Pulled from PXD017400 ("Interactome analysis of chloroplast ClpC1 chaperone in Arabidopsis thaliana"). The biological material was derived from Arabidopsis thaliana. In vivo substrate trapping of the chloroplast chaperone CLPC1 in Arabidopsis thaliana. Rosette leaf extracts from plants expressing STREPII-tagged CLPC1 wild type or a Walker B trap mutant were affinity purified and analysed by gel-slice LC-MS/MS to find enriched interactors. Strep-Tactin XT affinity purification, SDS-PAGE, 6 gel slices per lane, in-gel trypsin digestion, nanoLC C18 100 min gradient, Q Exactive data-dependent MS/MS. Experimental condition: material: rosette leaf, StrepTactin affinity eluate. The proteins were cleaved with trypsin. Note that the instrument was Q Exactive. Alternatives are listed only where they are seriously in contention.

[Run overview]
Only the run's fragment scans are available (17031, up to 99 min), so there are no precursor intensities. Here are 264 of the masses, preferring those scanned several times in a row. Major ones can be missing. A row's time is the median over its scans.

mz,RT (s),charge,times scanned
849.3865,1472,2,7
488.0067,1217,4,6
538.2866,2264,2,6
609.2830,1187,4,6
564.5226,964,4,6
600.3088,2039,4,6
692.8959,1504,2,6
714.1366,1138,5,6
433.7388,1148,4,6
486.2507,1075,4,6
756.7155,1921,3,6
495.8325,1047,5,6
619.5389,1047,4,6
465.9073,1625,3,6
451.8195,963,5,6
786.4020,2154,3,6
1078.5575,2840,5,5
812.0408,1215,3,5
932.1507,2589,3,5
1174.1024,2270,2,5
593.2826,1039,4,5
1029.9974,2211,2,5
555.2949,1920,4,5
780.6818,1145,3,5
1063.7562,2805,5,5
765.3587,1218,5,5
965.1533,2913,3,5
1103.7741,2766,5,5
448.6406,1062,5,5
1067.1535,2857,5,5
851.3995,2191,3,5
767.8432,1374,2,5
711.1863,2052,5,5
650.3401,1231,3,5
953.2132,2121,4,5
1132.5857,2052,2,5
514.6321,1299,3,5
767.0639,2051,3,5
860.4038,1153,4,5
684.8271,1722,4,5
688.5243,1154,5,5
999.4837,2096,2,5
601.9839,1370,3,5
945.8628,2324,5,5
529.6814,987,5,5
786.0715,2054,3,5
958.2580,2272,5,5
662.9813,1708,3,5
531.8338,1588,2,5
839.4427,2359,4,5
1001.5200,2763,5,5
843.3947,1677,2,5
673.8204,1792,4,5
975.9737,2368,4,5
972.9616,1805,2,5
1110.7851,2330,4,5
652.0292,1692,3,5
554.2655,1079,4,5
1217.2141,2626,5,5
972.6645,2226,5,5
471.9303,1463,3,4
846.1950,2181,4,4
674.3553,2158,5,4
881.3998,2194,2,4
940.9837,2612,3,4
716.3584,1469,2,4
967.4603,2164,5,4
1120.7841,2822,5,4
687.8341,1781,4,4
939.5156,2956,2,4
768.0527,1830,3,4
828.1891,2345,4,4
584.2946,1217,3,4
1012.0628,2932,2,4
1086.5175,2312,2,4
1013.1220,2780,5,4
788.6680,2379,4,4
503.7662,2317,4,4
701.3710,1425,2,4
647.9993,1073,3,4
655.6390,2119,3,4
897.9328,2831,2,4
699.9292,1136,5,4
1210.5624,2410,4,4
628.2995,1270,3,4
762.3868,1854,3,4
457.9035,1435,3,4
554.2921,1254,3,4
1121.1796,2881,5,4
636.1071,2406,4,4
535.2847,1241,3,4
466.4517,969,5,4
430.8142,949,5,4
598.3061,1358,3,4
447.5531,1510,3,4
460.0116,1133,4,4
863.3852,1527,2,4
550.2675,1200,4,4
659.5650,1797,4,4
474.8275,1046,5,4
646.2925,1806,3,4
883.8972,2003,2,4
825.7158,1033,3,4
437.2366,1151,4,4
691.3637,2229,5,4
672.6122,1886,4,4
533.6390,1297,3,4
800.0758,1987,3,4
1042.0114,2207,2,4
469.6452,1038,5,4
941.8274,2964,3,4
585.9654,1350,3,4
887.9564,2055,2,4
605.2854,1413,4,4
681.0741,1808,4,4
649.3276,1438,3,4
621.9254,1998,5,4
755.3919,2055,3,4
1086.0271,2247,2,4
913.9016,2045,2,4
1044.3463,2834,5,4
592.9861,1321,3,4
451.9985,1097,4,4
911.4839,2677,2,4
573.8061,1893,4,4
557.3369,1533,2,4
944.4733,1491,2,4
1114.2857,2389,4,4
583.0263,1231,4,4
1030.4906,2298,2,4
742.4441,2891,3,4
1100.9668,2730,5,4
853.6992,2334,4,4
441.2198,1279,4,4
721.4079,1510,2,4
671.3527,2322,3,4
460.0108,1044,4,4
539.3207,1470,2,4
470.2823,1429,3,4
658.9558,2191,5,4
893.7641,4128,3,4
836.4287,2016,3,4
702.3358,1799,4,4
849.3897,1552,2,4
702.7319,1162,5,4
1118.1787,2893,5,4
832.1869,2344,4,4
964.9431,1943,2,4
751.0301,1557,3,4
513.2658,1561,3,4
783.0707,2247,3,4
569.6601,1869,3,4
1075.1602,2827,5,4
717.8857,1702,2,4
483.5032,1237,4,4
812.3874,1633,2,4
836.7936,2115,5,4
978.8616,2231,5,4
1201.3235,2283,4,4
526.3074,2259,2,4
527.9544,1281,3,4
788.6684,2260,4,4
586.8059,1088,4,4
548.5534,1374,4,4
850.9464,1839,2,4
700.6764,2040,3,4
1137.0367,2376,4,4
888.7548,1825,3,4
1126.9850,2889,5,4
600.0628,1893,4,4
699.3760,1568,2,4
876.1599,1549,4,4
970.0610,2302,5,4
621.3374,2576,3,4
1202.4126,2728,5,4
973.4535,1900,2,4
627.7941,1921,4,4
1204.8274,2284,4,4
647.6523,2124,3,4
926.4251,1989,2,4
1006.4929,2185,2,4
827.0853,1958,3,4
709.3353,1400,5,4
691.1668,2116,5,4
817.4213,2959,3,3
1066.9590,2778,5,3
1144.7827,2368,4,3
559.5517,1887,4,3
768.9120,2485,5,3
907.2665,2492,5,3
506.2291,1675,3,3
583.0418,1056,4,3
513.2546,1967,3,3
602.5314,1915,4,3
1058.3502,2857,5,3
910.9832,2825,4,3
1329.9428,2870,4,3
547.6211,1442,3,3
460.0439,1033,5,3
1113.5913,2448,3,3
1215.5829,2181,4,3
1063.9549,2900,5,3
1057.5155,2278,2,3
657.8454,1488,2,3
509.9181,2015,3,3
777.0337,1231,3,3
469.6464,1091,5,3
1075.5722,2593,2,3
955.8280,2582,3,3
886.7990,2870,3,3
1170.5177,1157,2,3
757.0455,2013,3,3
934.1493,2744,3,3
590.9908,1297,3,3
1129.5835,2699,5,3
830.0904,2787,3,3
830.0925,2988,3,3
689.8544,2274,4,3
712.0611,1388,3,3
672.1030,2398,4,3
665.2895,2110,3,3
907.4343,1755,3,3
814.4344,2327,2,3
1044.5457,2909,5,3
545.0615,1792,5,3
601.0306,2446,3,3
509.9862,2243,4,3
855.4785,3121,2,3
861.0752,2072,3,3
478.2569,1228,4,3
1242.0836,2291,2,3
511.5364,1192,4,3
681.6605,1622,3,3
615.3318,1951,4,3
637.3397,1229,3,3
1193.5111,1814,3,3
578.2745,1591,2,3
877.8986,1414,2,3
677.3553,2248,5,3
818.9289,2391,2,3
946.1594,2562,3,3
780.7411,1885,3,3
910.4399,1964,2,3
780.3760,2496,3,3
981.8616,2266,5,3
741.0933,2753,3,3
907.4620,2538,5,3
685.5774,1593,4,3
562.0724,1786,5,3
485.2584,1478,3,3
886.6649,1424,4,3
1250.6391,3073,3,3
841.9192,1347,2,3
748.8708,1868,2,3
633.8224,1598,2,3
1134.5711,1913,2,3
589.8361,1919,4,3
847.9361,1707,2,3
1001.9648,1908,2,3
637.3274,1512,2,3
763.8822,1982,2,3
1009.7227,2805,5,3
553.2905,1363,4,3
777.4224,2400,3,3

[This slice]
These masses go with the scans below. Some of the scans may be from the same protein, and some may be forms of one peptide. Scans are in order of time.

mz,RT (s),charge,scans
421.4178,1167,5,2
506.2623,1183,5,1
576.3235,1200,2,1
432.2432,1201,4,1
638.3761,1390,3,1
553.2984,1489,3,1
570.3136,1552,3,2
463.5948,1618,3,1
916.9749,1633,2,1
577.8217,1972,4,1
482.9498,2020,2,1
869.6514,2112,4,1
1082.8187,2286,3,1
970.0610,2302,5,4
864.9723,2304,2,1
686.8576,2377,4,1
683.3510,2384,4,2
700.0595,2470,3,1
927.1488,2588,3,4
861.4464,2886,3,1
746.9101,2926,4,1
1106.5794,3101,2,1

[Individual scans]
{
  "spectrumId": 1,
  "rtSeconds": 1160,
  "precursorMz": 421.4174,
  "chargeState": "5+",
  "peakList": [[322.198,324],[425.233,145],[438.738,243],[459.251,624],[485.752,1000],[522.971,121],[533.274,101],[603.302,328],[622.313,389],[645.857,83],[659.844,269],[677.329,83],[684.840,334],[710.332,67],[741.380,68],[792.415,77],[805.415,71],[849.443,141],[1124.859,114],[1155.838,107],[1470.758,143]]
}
Peptide: YLREDKPHGSAGGLYHFR
Confidence: fairly confident
Protein: Uncharacterized protein (AN1_LOCUS6532, A0A654EU67)
Assignments: 459.251 (y3), 622.313 (y4), 677.329 (b5), 684.840 (b13++), 741.380 (b14++), 792.415 (y6), 805.415 (b6), 849.443 (y7)

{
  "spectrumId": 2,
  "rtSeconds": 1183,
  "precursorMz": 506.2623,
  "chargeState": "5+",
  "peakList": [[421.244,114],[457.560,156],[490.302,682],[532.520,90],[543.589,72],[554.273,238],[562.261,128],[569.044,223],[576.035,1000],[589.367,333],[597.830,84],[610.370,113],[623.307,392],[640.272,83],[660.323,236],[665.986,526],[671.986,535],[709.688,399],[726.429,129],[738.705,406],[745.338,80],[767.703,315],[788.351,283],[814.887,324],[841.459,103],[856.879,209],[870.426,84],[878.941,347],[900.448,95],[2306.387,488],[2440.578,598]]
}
Peptide: IISSIEQKEESRGNDDHVTTIR
Confidence: confident
Protein: 14-3-3-like protein GF14 phi (GRF4, P46077)
Assignments: 457.560 (y12+++), 490.302 (y4), 543.589 (y14+++), 589.367 (y5), 671.986 (y17+++), 709.688 (y18+++), 726.429 (y6), 738.705 (y19+++), 767.703 (y20+++), 814.887 (y14++), 841.459 (y7), 870.426 (y15-NH3++), 878.941 (y15++)

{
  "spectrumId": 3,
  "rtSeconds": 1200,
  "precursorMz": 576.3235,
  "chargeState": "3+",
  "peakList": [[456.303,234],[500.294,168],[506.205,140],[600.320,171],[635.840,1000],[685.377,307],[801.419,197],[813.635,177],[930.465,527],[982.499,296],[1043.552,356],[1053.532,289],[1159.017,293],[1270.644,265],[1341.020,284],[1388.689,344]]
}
Peptide: IDKVAGVLETNRPDAK via the M+1 peak
Confidence: fairly confident
Protein: 26S proteasome non-ATPase regulatory subunit 6 homolog (RPN7, Q93Y35)
Assignments: 600.320 (y11++), 635.840 (y12++), 685.377 (y13++), 801.419 (y7), 930.465 (y8), 1043.552 (y9)

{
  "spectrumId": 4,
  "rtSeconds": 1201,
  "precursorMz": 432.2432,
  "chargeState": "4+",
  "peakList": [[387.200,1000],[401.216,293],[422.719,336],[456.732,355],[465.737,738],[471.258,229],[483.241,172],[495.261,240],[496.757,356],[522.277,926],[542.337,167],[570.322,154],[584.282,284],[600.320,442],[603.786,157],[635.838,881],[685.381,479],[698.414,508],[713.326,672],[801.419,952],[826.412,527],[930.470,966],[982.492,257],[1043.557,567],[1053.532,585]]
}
Peptide: IDKVAGVLETNRPDAK
Confidence: fairly confident
Protein: 26S proteasome non-ATPase regulatory subunit 6 homolog (RPN7, Q93Y35)
Assignments: 401.216 (y7++), 456.732 (y8-H2O++), 465.737 (y8++), 522.277 (y9++), 600.320 (y11++), 635.838 (y12++), 685.381 (y13++), 801.419 (y7), 930.470 (y8), 1043.557 (y9)

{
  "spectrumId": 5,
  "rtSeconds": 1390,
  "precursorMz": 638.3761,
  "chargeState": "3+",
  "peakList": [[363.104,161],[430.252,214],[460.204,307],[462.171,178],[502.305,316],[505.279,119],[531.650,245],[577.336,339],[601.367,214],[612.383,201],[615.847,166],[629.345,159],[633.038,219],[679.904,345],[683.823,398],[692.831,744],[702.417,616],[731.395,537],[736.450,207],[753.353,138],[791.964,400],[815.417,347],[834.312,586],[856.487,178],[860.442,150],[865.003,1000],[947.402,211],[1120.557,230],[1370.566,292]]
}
Peptide: ALEQLKLTEGKTVAVGQK
Confidence: fairly confident
Protein: 26S proteasome non-ATPase regulatory subunit 6 homolog (RPN7, Q93Y35)
Assignments: 502.305 (y5), 505.279 (b9-NH3++), 601.367 (y6), 615.847 (y12++), 679.904 (y13++), 702.417 (y7), 736.450 (y14++), 791.964 (y15-NH3++), 856.487 (y16-NH3++), 865.003 (y16++)

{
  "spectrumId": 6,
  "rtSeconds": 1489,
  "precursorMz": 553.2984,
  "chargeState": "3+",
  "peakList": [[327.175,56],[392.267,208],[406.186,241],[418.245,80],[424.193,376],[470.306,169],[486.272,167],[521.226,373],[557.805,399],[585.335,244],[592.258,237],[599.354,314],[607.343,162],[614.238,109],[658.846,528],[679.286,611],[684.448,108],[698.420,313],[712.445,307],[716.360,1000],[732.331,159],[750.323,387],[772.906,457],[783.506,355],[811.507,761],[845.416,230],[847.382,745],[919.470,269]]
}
Peptide: LLDTRLVPASAN[Deamidated]GDSK
Confidence: fairly confident
Protein: 14-3-3-like protein GF14 phi (GRF4, P46077)
Assignments: 406.186 (y4), 424.193 (y9++), 470.306 (int TRLV), 486.272 (int LDTR), 521.226 (y5), 592.258 (y6), 599.354 (b5), 658.846 (y13++), 679.286 (y7), 712.445 (b6), 716.360 (y14++), 732.331 (y8-H2O), 750.323 (y8), 772.906 (y15++), 783.506 (a7), 811.507 (b7), 847.382 (y9)

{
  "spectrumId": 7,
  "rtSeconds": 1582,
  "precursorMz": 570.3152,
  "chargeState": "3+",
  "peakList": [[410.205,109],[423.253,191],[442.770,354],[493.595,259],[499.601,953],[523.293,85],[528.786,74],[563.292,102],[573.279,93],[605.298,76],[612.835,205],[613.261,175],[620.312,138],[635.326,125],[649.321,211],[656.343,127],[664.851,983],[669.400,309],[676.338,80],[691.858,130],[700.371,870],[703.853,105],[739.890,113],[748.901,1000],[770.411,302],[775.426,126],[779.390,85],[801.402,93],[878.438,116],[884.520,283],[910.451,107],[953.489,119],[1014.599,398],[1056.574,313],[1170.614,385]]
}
Peptide: LVPASANGDSKVFYLK
Confidence: confident
Protein: 14-3-3-like protein GF14 phi (GRF4, P46077)
Assignments: 423.253 (y3), 442.770 (y7++), 499.601 (y14+++), 523.293 (int VFYL), 528.786 (y9++), 635.326 (b13-NH3++), 656.343 (y12-NH3++), 664.851 (y12++), 669.400 (y5), 691.858 (y13-NH3++), 700.371 (y13++), 739.890 (y14-H2O++), 748.901 (y14++), 884.520 (y7), 1056.574 (y9), 1170.614 (y10)

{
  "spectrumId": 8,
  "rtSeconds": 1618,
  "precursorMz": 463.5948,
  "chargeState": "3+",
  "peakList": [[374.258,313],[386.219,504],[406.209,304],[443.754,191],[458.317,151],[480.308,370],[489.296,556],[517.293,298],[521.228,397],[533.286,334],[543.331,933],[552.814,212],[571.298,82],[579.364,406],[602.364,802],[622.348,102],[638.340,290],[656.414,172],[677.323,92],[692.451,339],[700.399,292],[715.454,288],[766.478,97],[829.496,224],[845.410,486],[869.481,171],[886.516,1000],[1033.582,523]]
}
Peptide: IGNAFGNIIDAKR
Confidence: confident
Protein: Mitogen-activated protein kinase 11 (MPK11, Q9LMM5)
Assignments: 374.258 (y3), 443.754 (y8++), 517.293 (y9++), 552.814 (y10++), 602.364 (y5), 638.340 (y12++), 715.454 (y6), 829.496 (y7), 869.481 (y8-NH3), 886.516 (y8), 1033.582 (y9)

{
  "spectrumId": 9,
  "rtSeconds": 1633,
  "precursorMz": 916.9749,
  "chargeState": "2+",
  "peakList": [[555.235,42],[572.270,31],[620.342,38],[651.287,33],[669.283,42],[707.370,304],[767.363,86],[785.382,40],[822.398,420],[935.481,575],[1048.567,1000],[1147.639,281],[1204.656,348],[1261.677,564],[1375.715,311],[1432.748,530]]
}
Peptide: LDATGNGGVIIDSGTSVTR
Confidence: confident
Protein: Eukaryotic aspartyl protease family protein (F15G16.210, Q9M356)
Assignments: 572.270 (b6), 620.342 (y6), 669.283 (b8-NH3), 707.370 (y7), 767.363 (b9-H2O), 785.382 (b9), 822.398 (y8), 935.481 (y9), 1048.567 (y10), 1147.639 (y11), 1204.656 (y12), 1261.677 (y13), 1375.715 (y14), 1432.748 (y15)

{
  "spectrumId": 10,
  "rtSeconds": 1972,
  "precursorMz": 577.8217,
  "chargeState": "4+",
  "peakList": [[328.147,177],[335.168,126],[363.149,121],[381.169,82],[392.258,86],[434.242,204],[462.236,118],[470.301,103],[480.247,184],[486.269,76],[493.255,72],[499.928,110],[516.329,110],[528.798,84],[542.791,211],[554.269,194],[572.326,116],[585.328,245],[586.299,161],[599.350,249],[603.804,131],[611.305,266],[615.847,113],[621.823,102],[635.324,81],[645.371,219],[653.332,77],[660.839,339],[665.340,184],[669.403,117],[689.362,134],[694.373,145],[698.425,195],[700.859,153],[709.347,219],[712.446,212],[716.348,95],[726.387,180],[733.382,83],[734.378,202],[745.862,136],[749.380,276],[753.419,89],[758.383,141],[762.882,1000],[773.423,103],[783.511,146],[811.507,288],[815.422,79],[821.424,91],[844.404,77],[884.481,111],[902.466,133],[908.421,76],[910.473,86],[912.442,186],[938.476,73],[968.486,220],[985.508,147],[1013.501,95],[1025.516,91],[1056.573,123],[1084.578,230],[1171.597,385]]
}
Against scan 6, the neutral mass is about 650.38 Da heavier. Shared peaks include that scan's b5, b6 and b7. Moved by the same mass, divided by the ion's charge: that scan's y4 to 1056.573 (y9 here), y5 to 1171.597 (y10 here), y9++ to 749.380 (y14++ here).
Peptide: LLDTRLVPASAN[Deamidated]GDSKVFYLK
Confidence: fairly confident
Protein: 14-3-3-like protein GF14 phi (GRF4, P46077)
Assignments: 486.269 (int LDTR), 499.928 (y14+++), 528.798 (y9++), 586.299 (y10++), 599.350 (b5), 621.823 (y11++), 665.340 (y12++), 669.403 (y5), 700.859 (y13++), 712.446 (b6), 749.380 (y14++), 783.511 (a7), 811.507 (b7), 1056.573 (y9), 1171.597 (y10)

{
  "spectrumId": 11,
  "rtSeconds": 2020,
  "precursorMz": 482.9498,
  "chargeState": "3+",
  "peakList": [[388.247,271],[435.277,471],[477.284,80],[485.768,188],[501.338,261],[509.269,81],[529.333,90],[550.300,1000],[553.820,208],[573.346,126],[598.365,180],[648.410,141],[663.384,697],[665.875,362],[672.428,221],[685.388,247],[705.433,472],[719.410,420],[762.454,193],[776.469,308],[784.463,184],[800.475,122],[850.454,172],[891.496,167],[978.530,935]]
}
Peptide: VQLKSEVLDFIR
Confidence: confident
Protein: 26S proteasome non-ATPase regulatory subunit 6 homolog (RPN7, Q93Y35)
Assignments: 435.277 (y3), 550.300 (y4), 553.820 (y9++), 663.384 (y5), 665.875 (y11-NH3++), 685.388 (b6), 762.454 (y6), 784.463 (b7), 891.496 (y7), 978.530 (y8)
Further peaks fit a co-eluting peptide: FLKPSVAGFLLQK [z=3] - 573.346 (b5), 648.410 (y5), 705.433 (y6), 776.469 (y7), 800.475 (b8)

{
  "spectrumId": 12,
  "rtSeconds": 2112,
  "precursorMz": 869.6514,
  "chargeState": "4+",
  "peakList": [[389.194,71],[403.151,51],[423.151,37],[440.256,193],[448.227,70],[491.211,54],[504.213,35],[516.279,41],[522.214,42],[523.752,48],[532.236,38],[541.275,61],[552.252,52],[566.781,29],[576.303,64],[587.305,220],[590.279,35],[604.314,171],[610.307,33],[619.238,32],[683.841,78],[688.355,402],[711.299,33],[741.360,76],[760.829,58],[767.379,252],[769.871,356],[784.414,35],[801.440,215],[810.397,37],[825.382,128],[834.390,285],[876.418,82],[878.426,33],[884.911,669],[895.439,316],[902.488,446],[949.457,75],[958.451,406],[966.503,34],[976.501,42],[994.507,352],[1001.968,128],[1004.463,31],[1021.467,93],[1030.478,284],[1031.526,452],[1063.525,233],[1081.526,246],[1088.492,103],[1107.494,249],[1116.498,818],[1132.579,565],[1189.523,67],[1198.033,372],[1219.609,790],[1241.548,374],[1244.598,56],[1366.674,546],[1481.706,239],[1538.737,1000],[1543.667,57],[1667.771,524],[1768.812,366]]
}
Peptide: SK[Methyl]TC[Carbamidomethyl]LYQVSYGDGSFTEGDFSTETLTFHGAR
Confidence: fairly confident
Protein: Eukaryotic aspartyl protease family protein (F15G16.210, Q9M356)
Assignments: 403.151 (int TEGD), 423.151 (int SYGD), 448.227 (b7++), 541.275 (b9++), 587.305 (y5), 590.279 (y16+++), 604.314 (b5), 610.307 (y11++), 683.841 (y12++), 688.355 (y6), 741.360 (y13++), 767.379 (b6), 769.871 (y14++), 784.414 (y7-NH3), 801.440 (y7), 825.382 (y15-H2O++), 834.390 (y15++), 884.911 (y16++), 895.439 (b7), 902.488 (y8), 958.451 (y17++), 976.501 (b8-H2O), 994.507 (b8), 1001.968 (y18++), 1021.467 (y19-H2O++), 1030.478 (y19++), 1031.526 (y9), 1063.525 (b9-H2O), 1081.526 (b9), 1107.494 (y21-H2O++), 1116.498 (y21++), 1132.579 (y10), 1189.523 (y22-NH3++), 1198.033 (y22++), 1219.609 (y11), 1241.548 (y23++), 1244.598 (b10), 1366.674 (y12), 1481.706 (y13), 1538.737 (y14), 1543.667 (b14-NH3), 1667.771 (y15), 1768.812 (y16)

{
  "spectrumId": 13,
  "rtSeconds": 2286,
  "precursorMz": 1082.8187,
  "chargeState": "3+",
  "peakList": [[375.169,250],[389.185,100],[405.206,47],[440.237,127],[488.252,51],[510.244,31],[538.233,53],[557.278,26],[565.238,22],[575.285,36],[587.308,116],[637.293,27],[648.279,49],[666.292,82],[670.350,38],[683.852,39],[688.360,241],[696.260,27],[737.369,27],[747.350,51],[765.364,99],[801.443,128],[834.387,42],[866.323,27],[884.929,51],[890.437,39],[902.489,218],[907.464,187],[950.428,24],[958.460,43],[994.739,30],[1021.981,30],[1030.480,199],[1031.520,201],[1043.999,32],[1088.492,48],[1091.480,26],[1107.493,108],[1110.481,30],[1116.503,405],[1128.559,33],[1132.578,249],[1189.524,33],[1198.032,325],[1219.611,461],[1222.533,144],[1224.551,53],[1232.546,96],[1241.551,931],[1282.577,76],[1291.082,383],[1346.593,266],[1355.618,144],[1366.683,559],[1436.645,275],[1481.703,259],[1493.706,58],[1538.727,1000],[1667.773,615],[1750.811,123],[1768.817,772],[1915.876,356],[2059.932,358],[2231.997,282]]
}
Against scan 12, the neutral mass is about 229.14 Da lighter. Recurring here: that scan's y15, y15++, y16, y17++, y19++, y21++, y22++ and y23++. Moved by the same mass: scan 12's b5 to 375.169 (b3 here), b6 to 538.233 (b4 here), b7 to 666.292 (b5 here), b8 to 765.364 (b6 here).
Peptide: TC[Carbamidomethyl]LYQVSYGDGSFTEGDFSTETLTFHGAR
Confidence: confident
Protein: Eukaryotic aspartyl protease family protein (F15G16.210, Q9M356)
Assignments: 375.169 (b3), 440.237 (y4), 538.233 (b4), 587.308 (y5), 648.279 (b5-H2O), 666.292 (b5), 670.350 (y6-H2O), 683.852 (y12++), 688.360 (y6), 737.369 (a6), 747.350 (b6-H2O), 765.364 (b6), 801.443 (y7), 834.387 (y15++), 902.489 (y8), 958.460 (y17++), 1030.480 (y19++), 1031.520 (y9), 1107.493 (y21-H2O++), 1116.503 (y21++), 1132.578 (y10), 1189.524 (y22-NH3++), 1198.032 (y22++), 1219.611 (y11), 1232.546 (y23-H2O++), 1241.551 (y23++), 1282.577 (y24-NH3++), 1291.082 (y24++), 1346.593 (y25-NH3++), 1366.683 (y12), 1436.645 (y26++), 1481.703 (y13), 1538.727 (y14), 1667.773 (y15), 1750.811 (y16-H2O), 1768.817 (y16), 1915.876 (y17), 2059.932 (y19), 2231.997 (y21)

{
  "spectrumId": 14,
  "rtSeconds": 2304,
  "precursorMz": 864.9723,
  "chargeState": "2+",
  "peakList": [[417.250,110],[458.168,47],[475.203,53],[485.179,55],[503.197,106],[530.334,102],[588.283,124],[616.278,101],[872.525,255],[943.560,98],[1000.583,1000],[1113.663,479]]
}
Peptide: IGDGC[Carbamidomethyl]LIGAGATILGNVK
Confidence: fairly confident
Protein: Serine acetyltransferase 5 (SAT5, Q42538)
Assignments: 417.250 (y4), 475.203 (a5), 485.179 (b5-H2O), 503.197 (b5), 530.334 (y5), 588.283 (a6), 616.278 (b6), 872.525 (y9), 943.560 (y10), 1000.583 (y11), 1113.663 (y12)

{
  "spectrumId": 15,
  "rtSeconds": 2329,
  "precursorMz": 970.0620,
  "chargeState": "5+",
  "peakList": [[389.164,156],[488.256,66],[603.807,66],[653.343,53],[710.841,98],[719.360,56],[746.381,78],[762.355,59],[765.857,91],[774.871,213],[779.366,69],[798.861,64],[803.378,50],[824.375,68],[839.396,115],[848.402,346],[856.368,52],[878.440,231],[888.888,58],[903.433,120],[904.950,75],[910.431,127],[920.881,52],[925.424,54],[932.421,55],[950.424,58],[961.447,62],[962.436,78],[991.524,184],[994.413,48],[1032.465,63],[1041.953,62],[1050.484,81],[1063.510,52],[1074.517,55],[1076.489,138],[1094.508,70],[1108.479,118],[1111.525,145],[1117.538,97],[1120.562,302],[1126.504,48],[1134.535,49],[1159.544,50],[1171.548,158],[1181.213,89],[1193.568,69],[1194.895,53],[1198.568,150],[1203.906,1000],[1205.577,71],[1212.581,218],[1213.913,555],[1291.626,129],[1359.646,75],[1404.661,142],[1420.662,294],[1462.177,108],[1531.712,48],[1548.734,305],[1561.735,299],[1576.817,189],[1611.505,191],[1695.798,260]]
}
Peptide: no confident match

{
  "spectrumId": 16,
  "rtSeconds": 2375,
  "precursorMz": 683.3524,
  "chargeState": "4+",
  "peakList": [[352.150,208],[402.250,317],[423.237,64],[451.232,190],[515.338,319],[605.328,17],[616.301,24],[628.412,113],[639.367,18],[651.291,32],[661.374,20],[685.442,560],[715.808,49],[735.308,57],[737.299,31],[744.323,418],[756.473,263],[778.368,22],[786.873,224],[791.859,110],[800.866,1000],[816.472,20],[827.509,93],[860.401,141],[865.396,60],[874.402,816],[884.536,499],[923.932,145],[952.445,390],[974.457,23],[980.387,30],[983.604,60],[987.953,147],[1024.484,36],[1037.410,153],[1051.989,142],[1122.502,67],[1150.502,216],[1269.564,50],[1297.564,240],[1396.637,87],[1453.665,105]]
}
Peptide: VDHVPLGC[Carbamidomethyl]GHDNEGLFVGAAGLLGLGR
Confidence: confident
Protein: Eukaryotic aspartyl protease family protein (F15G16.210, Q9M356)
Assignments: 402.250 (y4), 423.237 (a4), 451.232 (b4), 515.338 (y5), 616.301 (b17+++), 628.412 (y6), 651.291 (b12++), 661.374 (b6), 685.442 (y7), 715.808 (b13++), 735.308 (b14-H2O++), 744.323 (b14++), 756.473 (y8), 791.859 (b15-H2O++), 800.866 (b15++), 827.509 (y9), 860.401 (b8-H2O), 865.396 (b16-H2O++), 874.402 (b16++), 884.536 (y10), 923.932 (b17++), 952.445 (b18++), 983.604 (y11), 987.953 (b19++), 1051.989 (b21++)

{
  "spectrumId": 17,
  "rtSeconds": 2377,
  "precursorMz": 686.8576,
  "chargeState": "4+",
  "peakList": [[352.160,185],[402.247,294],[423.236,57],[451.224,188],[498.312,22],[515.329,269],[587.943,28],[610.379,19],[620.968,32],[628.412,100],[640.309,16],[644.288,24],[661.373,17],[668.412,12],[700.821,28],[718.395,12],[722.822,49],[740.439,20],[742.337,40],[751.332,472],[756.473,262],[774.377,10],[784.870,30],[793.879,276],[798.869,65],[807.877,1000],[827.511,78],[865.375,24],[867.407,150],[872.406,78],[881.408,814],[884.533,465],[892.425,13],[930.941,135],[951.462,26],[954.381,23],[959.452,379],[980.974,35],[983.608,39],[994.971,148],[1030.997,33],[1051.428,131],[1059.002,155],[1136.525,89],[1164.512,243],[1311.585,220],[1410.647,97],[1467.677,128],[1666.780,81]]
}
Against scan 16, this peptide measures about 14.02 Da heavier. The peaks in common include that scan's b6, y4, y5, y6, y8, y9, y10 and y11. Shifted by that mass, divided by the ion's charge: scan 16's b13++ to 722.822, b14++ to 751.332, b15++ to 807.877, b16++ to 881.408, b17++ to 930.941.
Peptide: VDHVPLGC[Propionamide]GHDNEGLFVGAAGLLGLGR
Confidence: fairly confident
Protein: Eukaryotic aspartyl protease family protein (F15G16.210, Q9M356)
Assignments: 352.160 (b3), 402.247 (y4), 423.236 (a4), 451.224 (b4), 498.312 (y5-NH3), 515.329 (y5), 587.943 (b16+++), 620.968 (b17+++), 628.412 (y6), 661.373 (b6), 668.412 (y7-NH3), 718.395 (b7), 722.822 (b13++), 742.337 (b14-H2O++), 751.332 (b14++), 756.473 (y8), 798.869 (b15-H2O++), 807.877 (b15++), 827.511 (y9), 872.406 (b16-H2O++), 881.408 (b16++), 884.533 (y10), 892.425 (b8), 930.941 (b17++), 959.452 (b18++), 983.608 (y11), 994.971 (b19++), 1059.002 (b21++)

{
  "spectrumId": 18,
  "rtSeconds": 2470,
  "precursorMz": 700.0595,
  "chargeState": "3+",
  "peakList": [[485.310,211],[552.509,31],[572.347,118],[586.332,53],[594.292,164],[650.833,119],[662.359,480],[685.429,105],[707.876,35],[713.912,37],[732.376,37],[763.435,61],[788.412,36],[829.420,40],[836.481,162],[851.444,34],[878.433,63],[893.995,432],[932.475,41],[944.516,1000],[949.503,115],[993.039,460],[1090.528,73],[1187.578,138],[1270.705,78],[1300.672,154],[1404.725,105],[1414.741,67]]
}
Peptide: IPTDFVRLDQDILSPLAGK
Confidence: fairly confident
Protein: Uncharacterized protein (AN1_LOCUS6532, A0A654EU67)
Assignments: 485.310 (y5), 572.347 (y6), 650.833 (b11++), 685.429 (y7), 836.481 (y15++), 893.995 (y16++), 944.516 (y17++), 993.039 (y18++), 1300.672 (b11)

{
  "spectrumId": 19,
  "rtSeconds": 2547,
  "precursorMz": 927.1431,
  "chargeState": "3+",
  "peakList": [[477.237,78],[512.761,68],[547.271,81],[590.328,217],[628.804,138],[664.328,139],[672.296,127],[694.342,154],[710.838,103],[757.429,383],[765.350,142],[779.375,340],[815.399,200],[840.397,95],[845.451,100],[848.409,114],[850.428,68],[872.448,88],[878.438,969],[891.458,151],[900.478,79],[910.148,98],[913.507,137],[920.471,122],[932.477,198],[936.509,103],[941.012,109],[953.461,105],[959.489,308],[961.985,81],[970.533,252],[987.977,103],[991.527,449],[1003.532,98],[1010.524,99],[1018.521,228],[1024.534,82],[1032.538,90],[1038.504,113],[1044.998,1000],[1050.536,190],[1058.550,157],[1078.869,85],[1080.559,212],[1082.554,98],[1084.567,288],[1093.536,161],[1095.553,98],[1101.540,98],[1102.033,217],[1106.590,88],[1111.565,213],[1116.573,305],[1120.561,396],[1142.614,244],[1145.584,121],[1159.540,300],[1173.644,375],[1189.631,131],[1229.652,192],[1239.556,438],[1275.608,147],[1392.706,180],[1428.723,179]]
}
Peptide: RDAEAEPALASYLYSTILSHSSLER
Confidence: fairly confident
Protein: Serine acetyltransferase 5 (SAT5, Q42538)
Assignments: 477.237 (b9++), 512.761 (b10++), 547.271 (b11-H2O++), 628.804 (b12-H2O++), 672.296 (b6), 694.342 (b13++), 815.399 (y7), 840.397 (b8), 878.438 (y15++), 953.461 (b9), 961.985 (y17-NH3++), 1024.534 (y9-NH3), 1093.536 (b11-H2O), 1142.614 (y10), 1145.584 (y21-H2O++), 1229.652 (y11), 1392.706 (y12)

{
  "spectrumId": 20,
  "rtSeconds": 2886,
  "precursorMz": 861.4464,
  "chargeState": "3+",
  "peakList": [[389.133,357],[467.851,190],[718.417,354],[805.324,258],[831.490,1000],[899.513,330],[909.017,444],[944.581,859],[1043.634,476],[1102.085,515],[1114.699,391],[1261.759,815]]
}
Peptide: DYTGDDVNVDNLFAVILGDKTAVK
Confidence: fairly confident
Protein: Vacuolar-processing enzyme gamma-isozyme (At4g32940, Q39119)
Assignments: 389.133 (int TGDD), 718.417 (y7), 831.490 (y8), 909.017 (y17++), 944.581 (y9), 1043.634 (y10), 1102.085 (y21++), 1114.699 (y11), 1261.759 (y12)

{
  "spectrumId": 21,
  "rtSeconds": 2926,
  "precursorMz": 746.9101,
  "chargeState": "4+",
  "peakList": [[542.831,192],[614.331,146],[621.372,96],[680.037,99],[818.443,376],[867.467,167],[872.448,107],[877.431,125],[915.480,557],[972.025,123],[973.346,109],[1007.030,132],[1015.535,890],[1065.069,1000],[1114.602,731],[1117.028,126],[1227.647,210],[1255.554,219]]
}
Peptide: AISLFPQVVSLSDAIEDDGKRLENLVR
Confidence: fairly confident
Protein: Damage-control phosphatase At2g17340 (At2g17340, Q949P3)
Assignments: 542.831 (y9++), 818.443 (y22+++), 867.467 (y23+++), 915.480 (y16++), 972.025 (y17++), 1007.030 (y18-NH3++), 1015.535 (y18++), 1065.069 (y19++), 1114.602 (y20++)

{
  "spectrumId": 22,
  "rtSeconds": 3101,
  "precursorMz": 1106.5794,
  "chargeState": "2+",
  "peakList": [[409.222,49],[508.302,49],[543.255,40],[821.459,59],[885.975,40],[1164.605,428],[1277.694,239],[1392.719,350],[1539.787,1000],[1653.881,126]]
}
Peptide: GIFAGNIFDLGSAQLAEVFSR
Confidence: fairly confident
Protein: Damage-control phosphatase At2g17340 (At2g17340, Q949P3)
Assignments: 409.222 (y3), 543.255 (b6-NH3), 821.459 (y7), 1164.605 (y11), 1277.694 (y12), 1392.719 (y13), 1539.787 (y14)

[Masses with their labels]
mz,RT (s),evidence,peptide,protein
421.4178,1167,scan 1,YLREDKPHGSAGGLYHFR,Uncharacterized protein (A0A654EU67)
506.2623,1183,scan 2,IISSIEQKEESRGNDDHVTTIR,GRF4
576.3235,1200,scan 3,IDKVAGVLETNRPDAK via the M+1 peak,RPN7
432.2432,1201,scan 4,IDKVAGVLETNRPDAK,RPN7
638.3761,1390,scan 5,ALEQLKLTEGKTVAVGQK,RPN7
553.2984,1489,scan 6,LLDTRLVPASAN[Deamidated]GDSK,GRF4
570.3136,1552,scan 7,LVPASANGDSKVFYLK,GRF4
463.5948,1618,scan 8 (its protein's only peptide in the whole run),IGNAFGNIIDAKR,MPK11 (rests on one peptide)
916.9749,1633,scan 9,LDATGNGGVIIDSGTSVTR,F15G16.210
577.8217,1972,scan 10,LLDTRLVPASAN[Deamidated]GDSKVFYLK,GRF4
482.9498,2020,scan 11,VQLKSEVLDFIR,RPN7
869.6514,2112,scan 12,SK[Methyl]TC[Carbamidomethyl]LYQVSYGDGSFTEGDFSTETLTFHGAR,F15G16.210
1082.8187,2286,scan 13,TC[Carbamidomethyl]LYQVSYGDGSFTEGDFSTETLTFHGAR,F15G16.210
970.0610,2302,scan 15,unknown,-
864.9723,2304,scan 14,IGDGC[Carbamidomethyl]LIGAGATILGNVK,SAT5
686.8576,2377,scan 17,VDHVPLGC[Propionamide]GHDNEGLFVGAAGLLGLGR,F15G16.210
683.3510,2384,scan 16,VDHVPLGC[Carbamidomethyl]GHDNEGLFVGAAGLLGLGR,F15G16.210
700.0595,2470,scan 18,IPTDFVRLDQDILSPLAGK,Uncharacterized protein (A0A654EU67)
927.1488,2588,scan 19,RDAEAEPALASYLYSTILSHSSLER,SAT5
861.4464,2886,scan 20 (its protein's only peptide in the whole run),DYTGDDVNVDNLFAVILGDKTAVK,At4g32940 (rests on one peptide)
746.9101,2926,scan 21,AISLFPQVVSLSDAIEDDGKRLENLVR,At2g17340
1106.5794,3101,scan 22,GIFAGNIFDLGSAQLAEVFSR,At2g17340

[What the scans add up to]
- Scans 1 and 18: 2 peptides of Uncharacterized protein (AN1_LOCUS6532, A0A654EU67). These scans cover residues 88-105 and 228-246 of its 415 residues.
- Scans 2, 6, 7 and 10: 4 peptides of 14-3-3-like protein GF14 phi (GRF4, P46077). These scans cover residues 71-92 and 112-132 of its 267 residues.
- Scans 3, 4, 5 and 11: 3 peptides of 26S proteasome non-ATPase regulatory subunit 6 homolog (RPN7, Q93Y35). These scans cover residues 33-44, 118-135 and 345-360 of its 387 residues.
- Scans 9, 12, 13, 16 and 17: 4 peptides of Eukaryotic aspartyl protease family protein (F15G16.210, Q9M356). These scans cover residues 209-266 and 353-371 of its 483 residues.
- Scans 14 and 19: 2 peptides of Serine acetyltransferase 5 (SAT5, Q42538). These scans cover residues 55-79 and 232-249 of its 312 residues.
- Scans 21 and 22: 2 peptides of Damage-control phosphatase At2g17340 (At2g17340, Q949P3). These scans cover residues 131-178 of its 367 residues.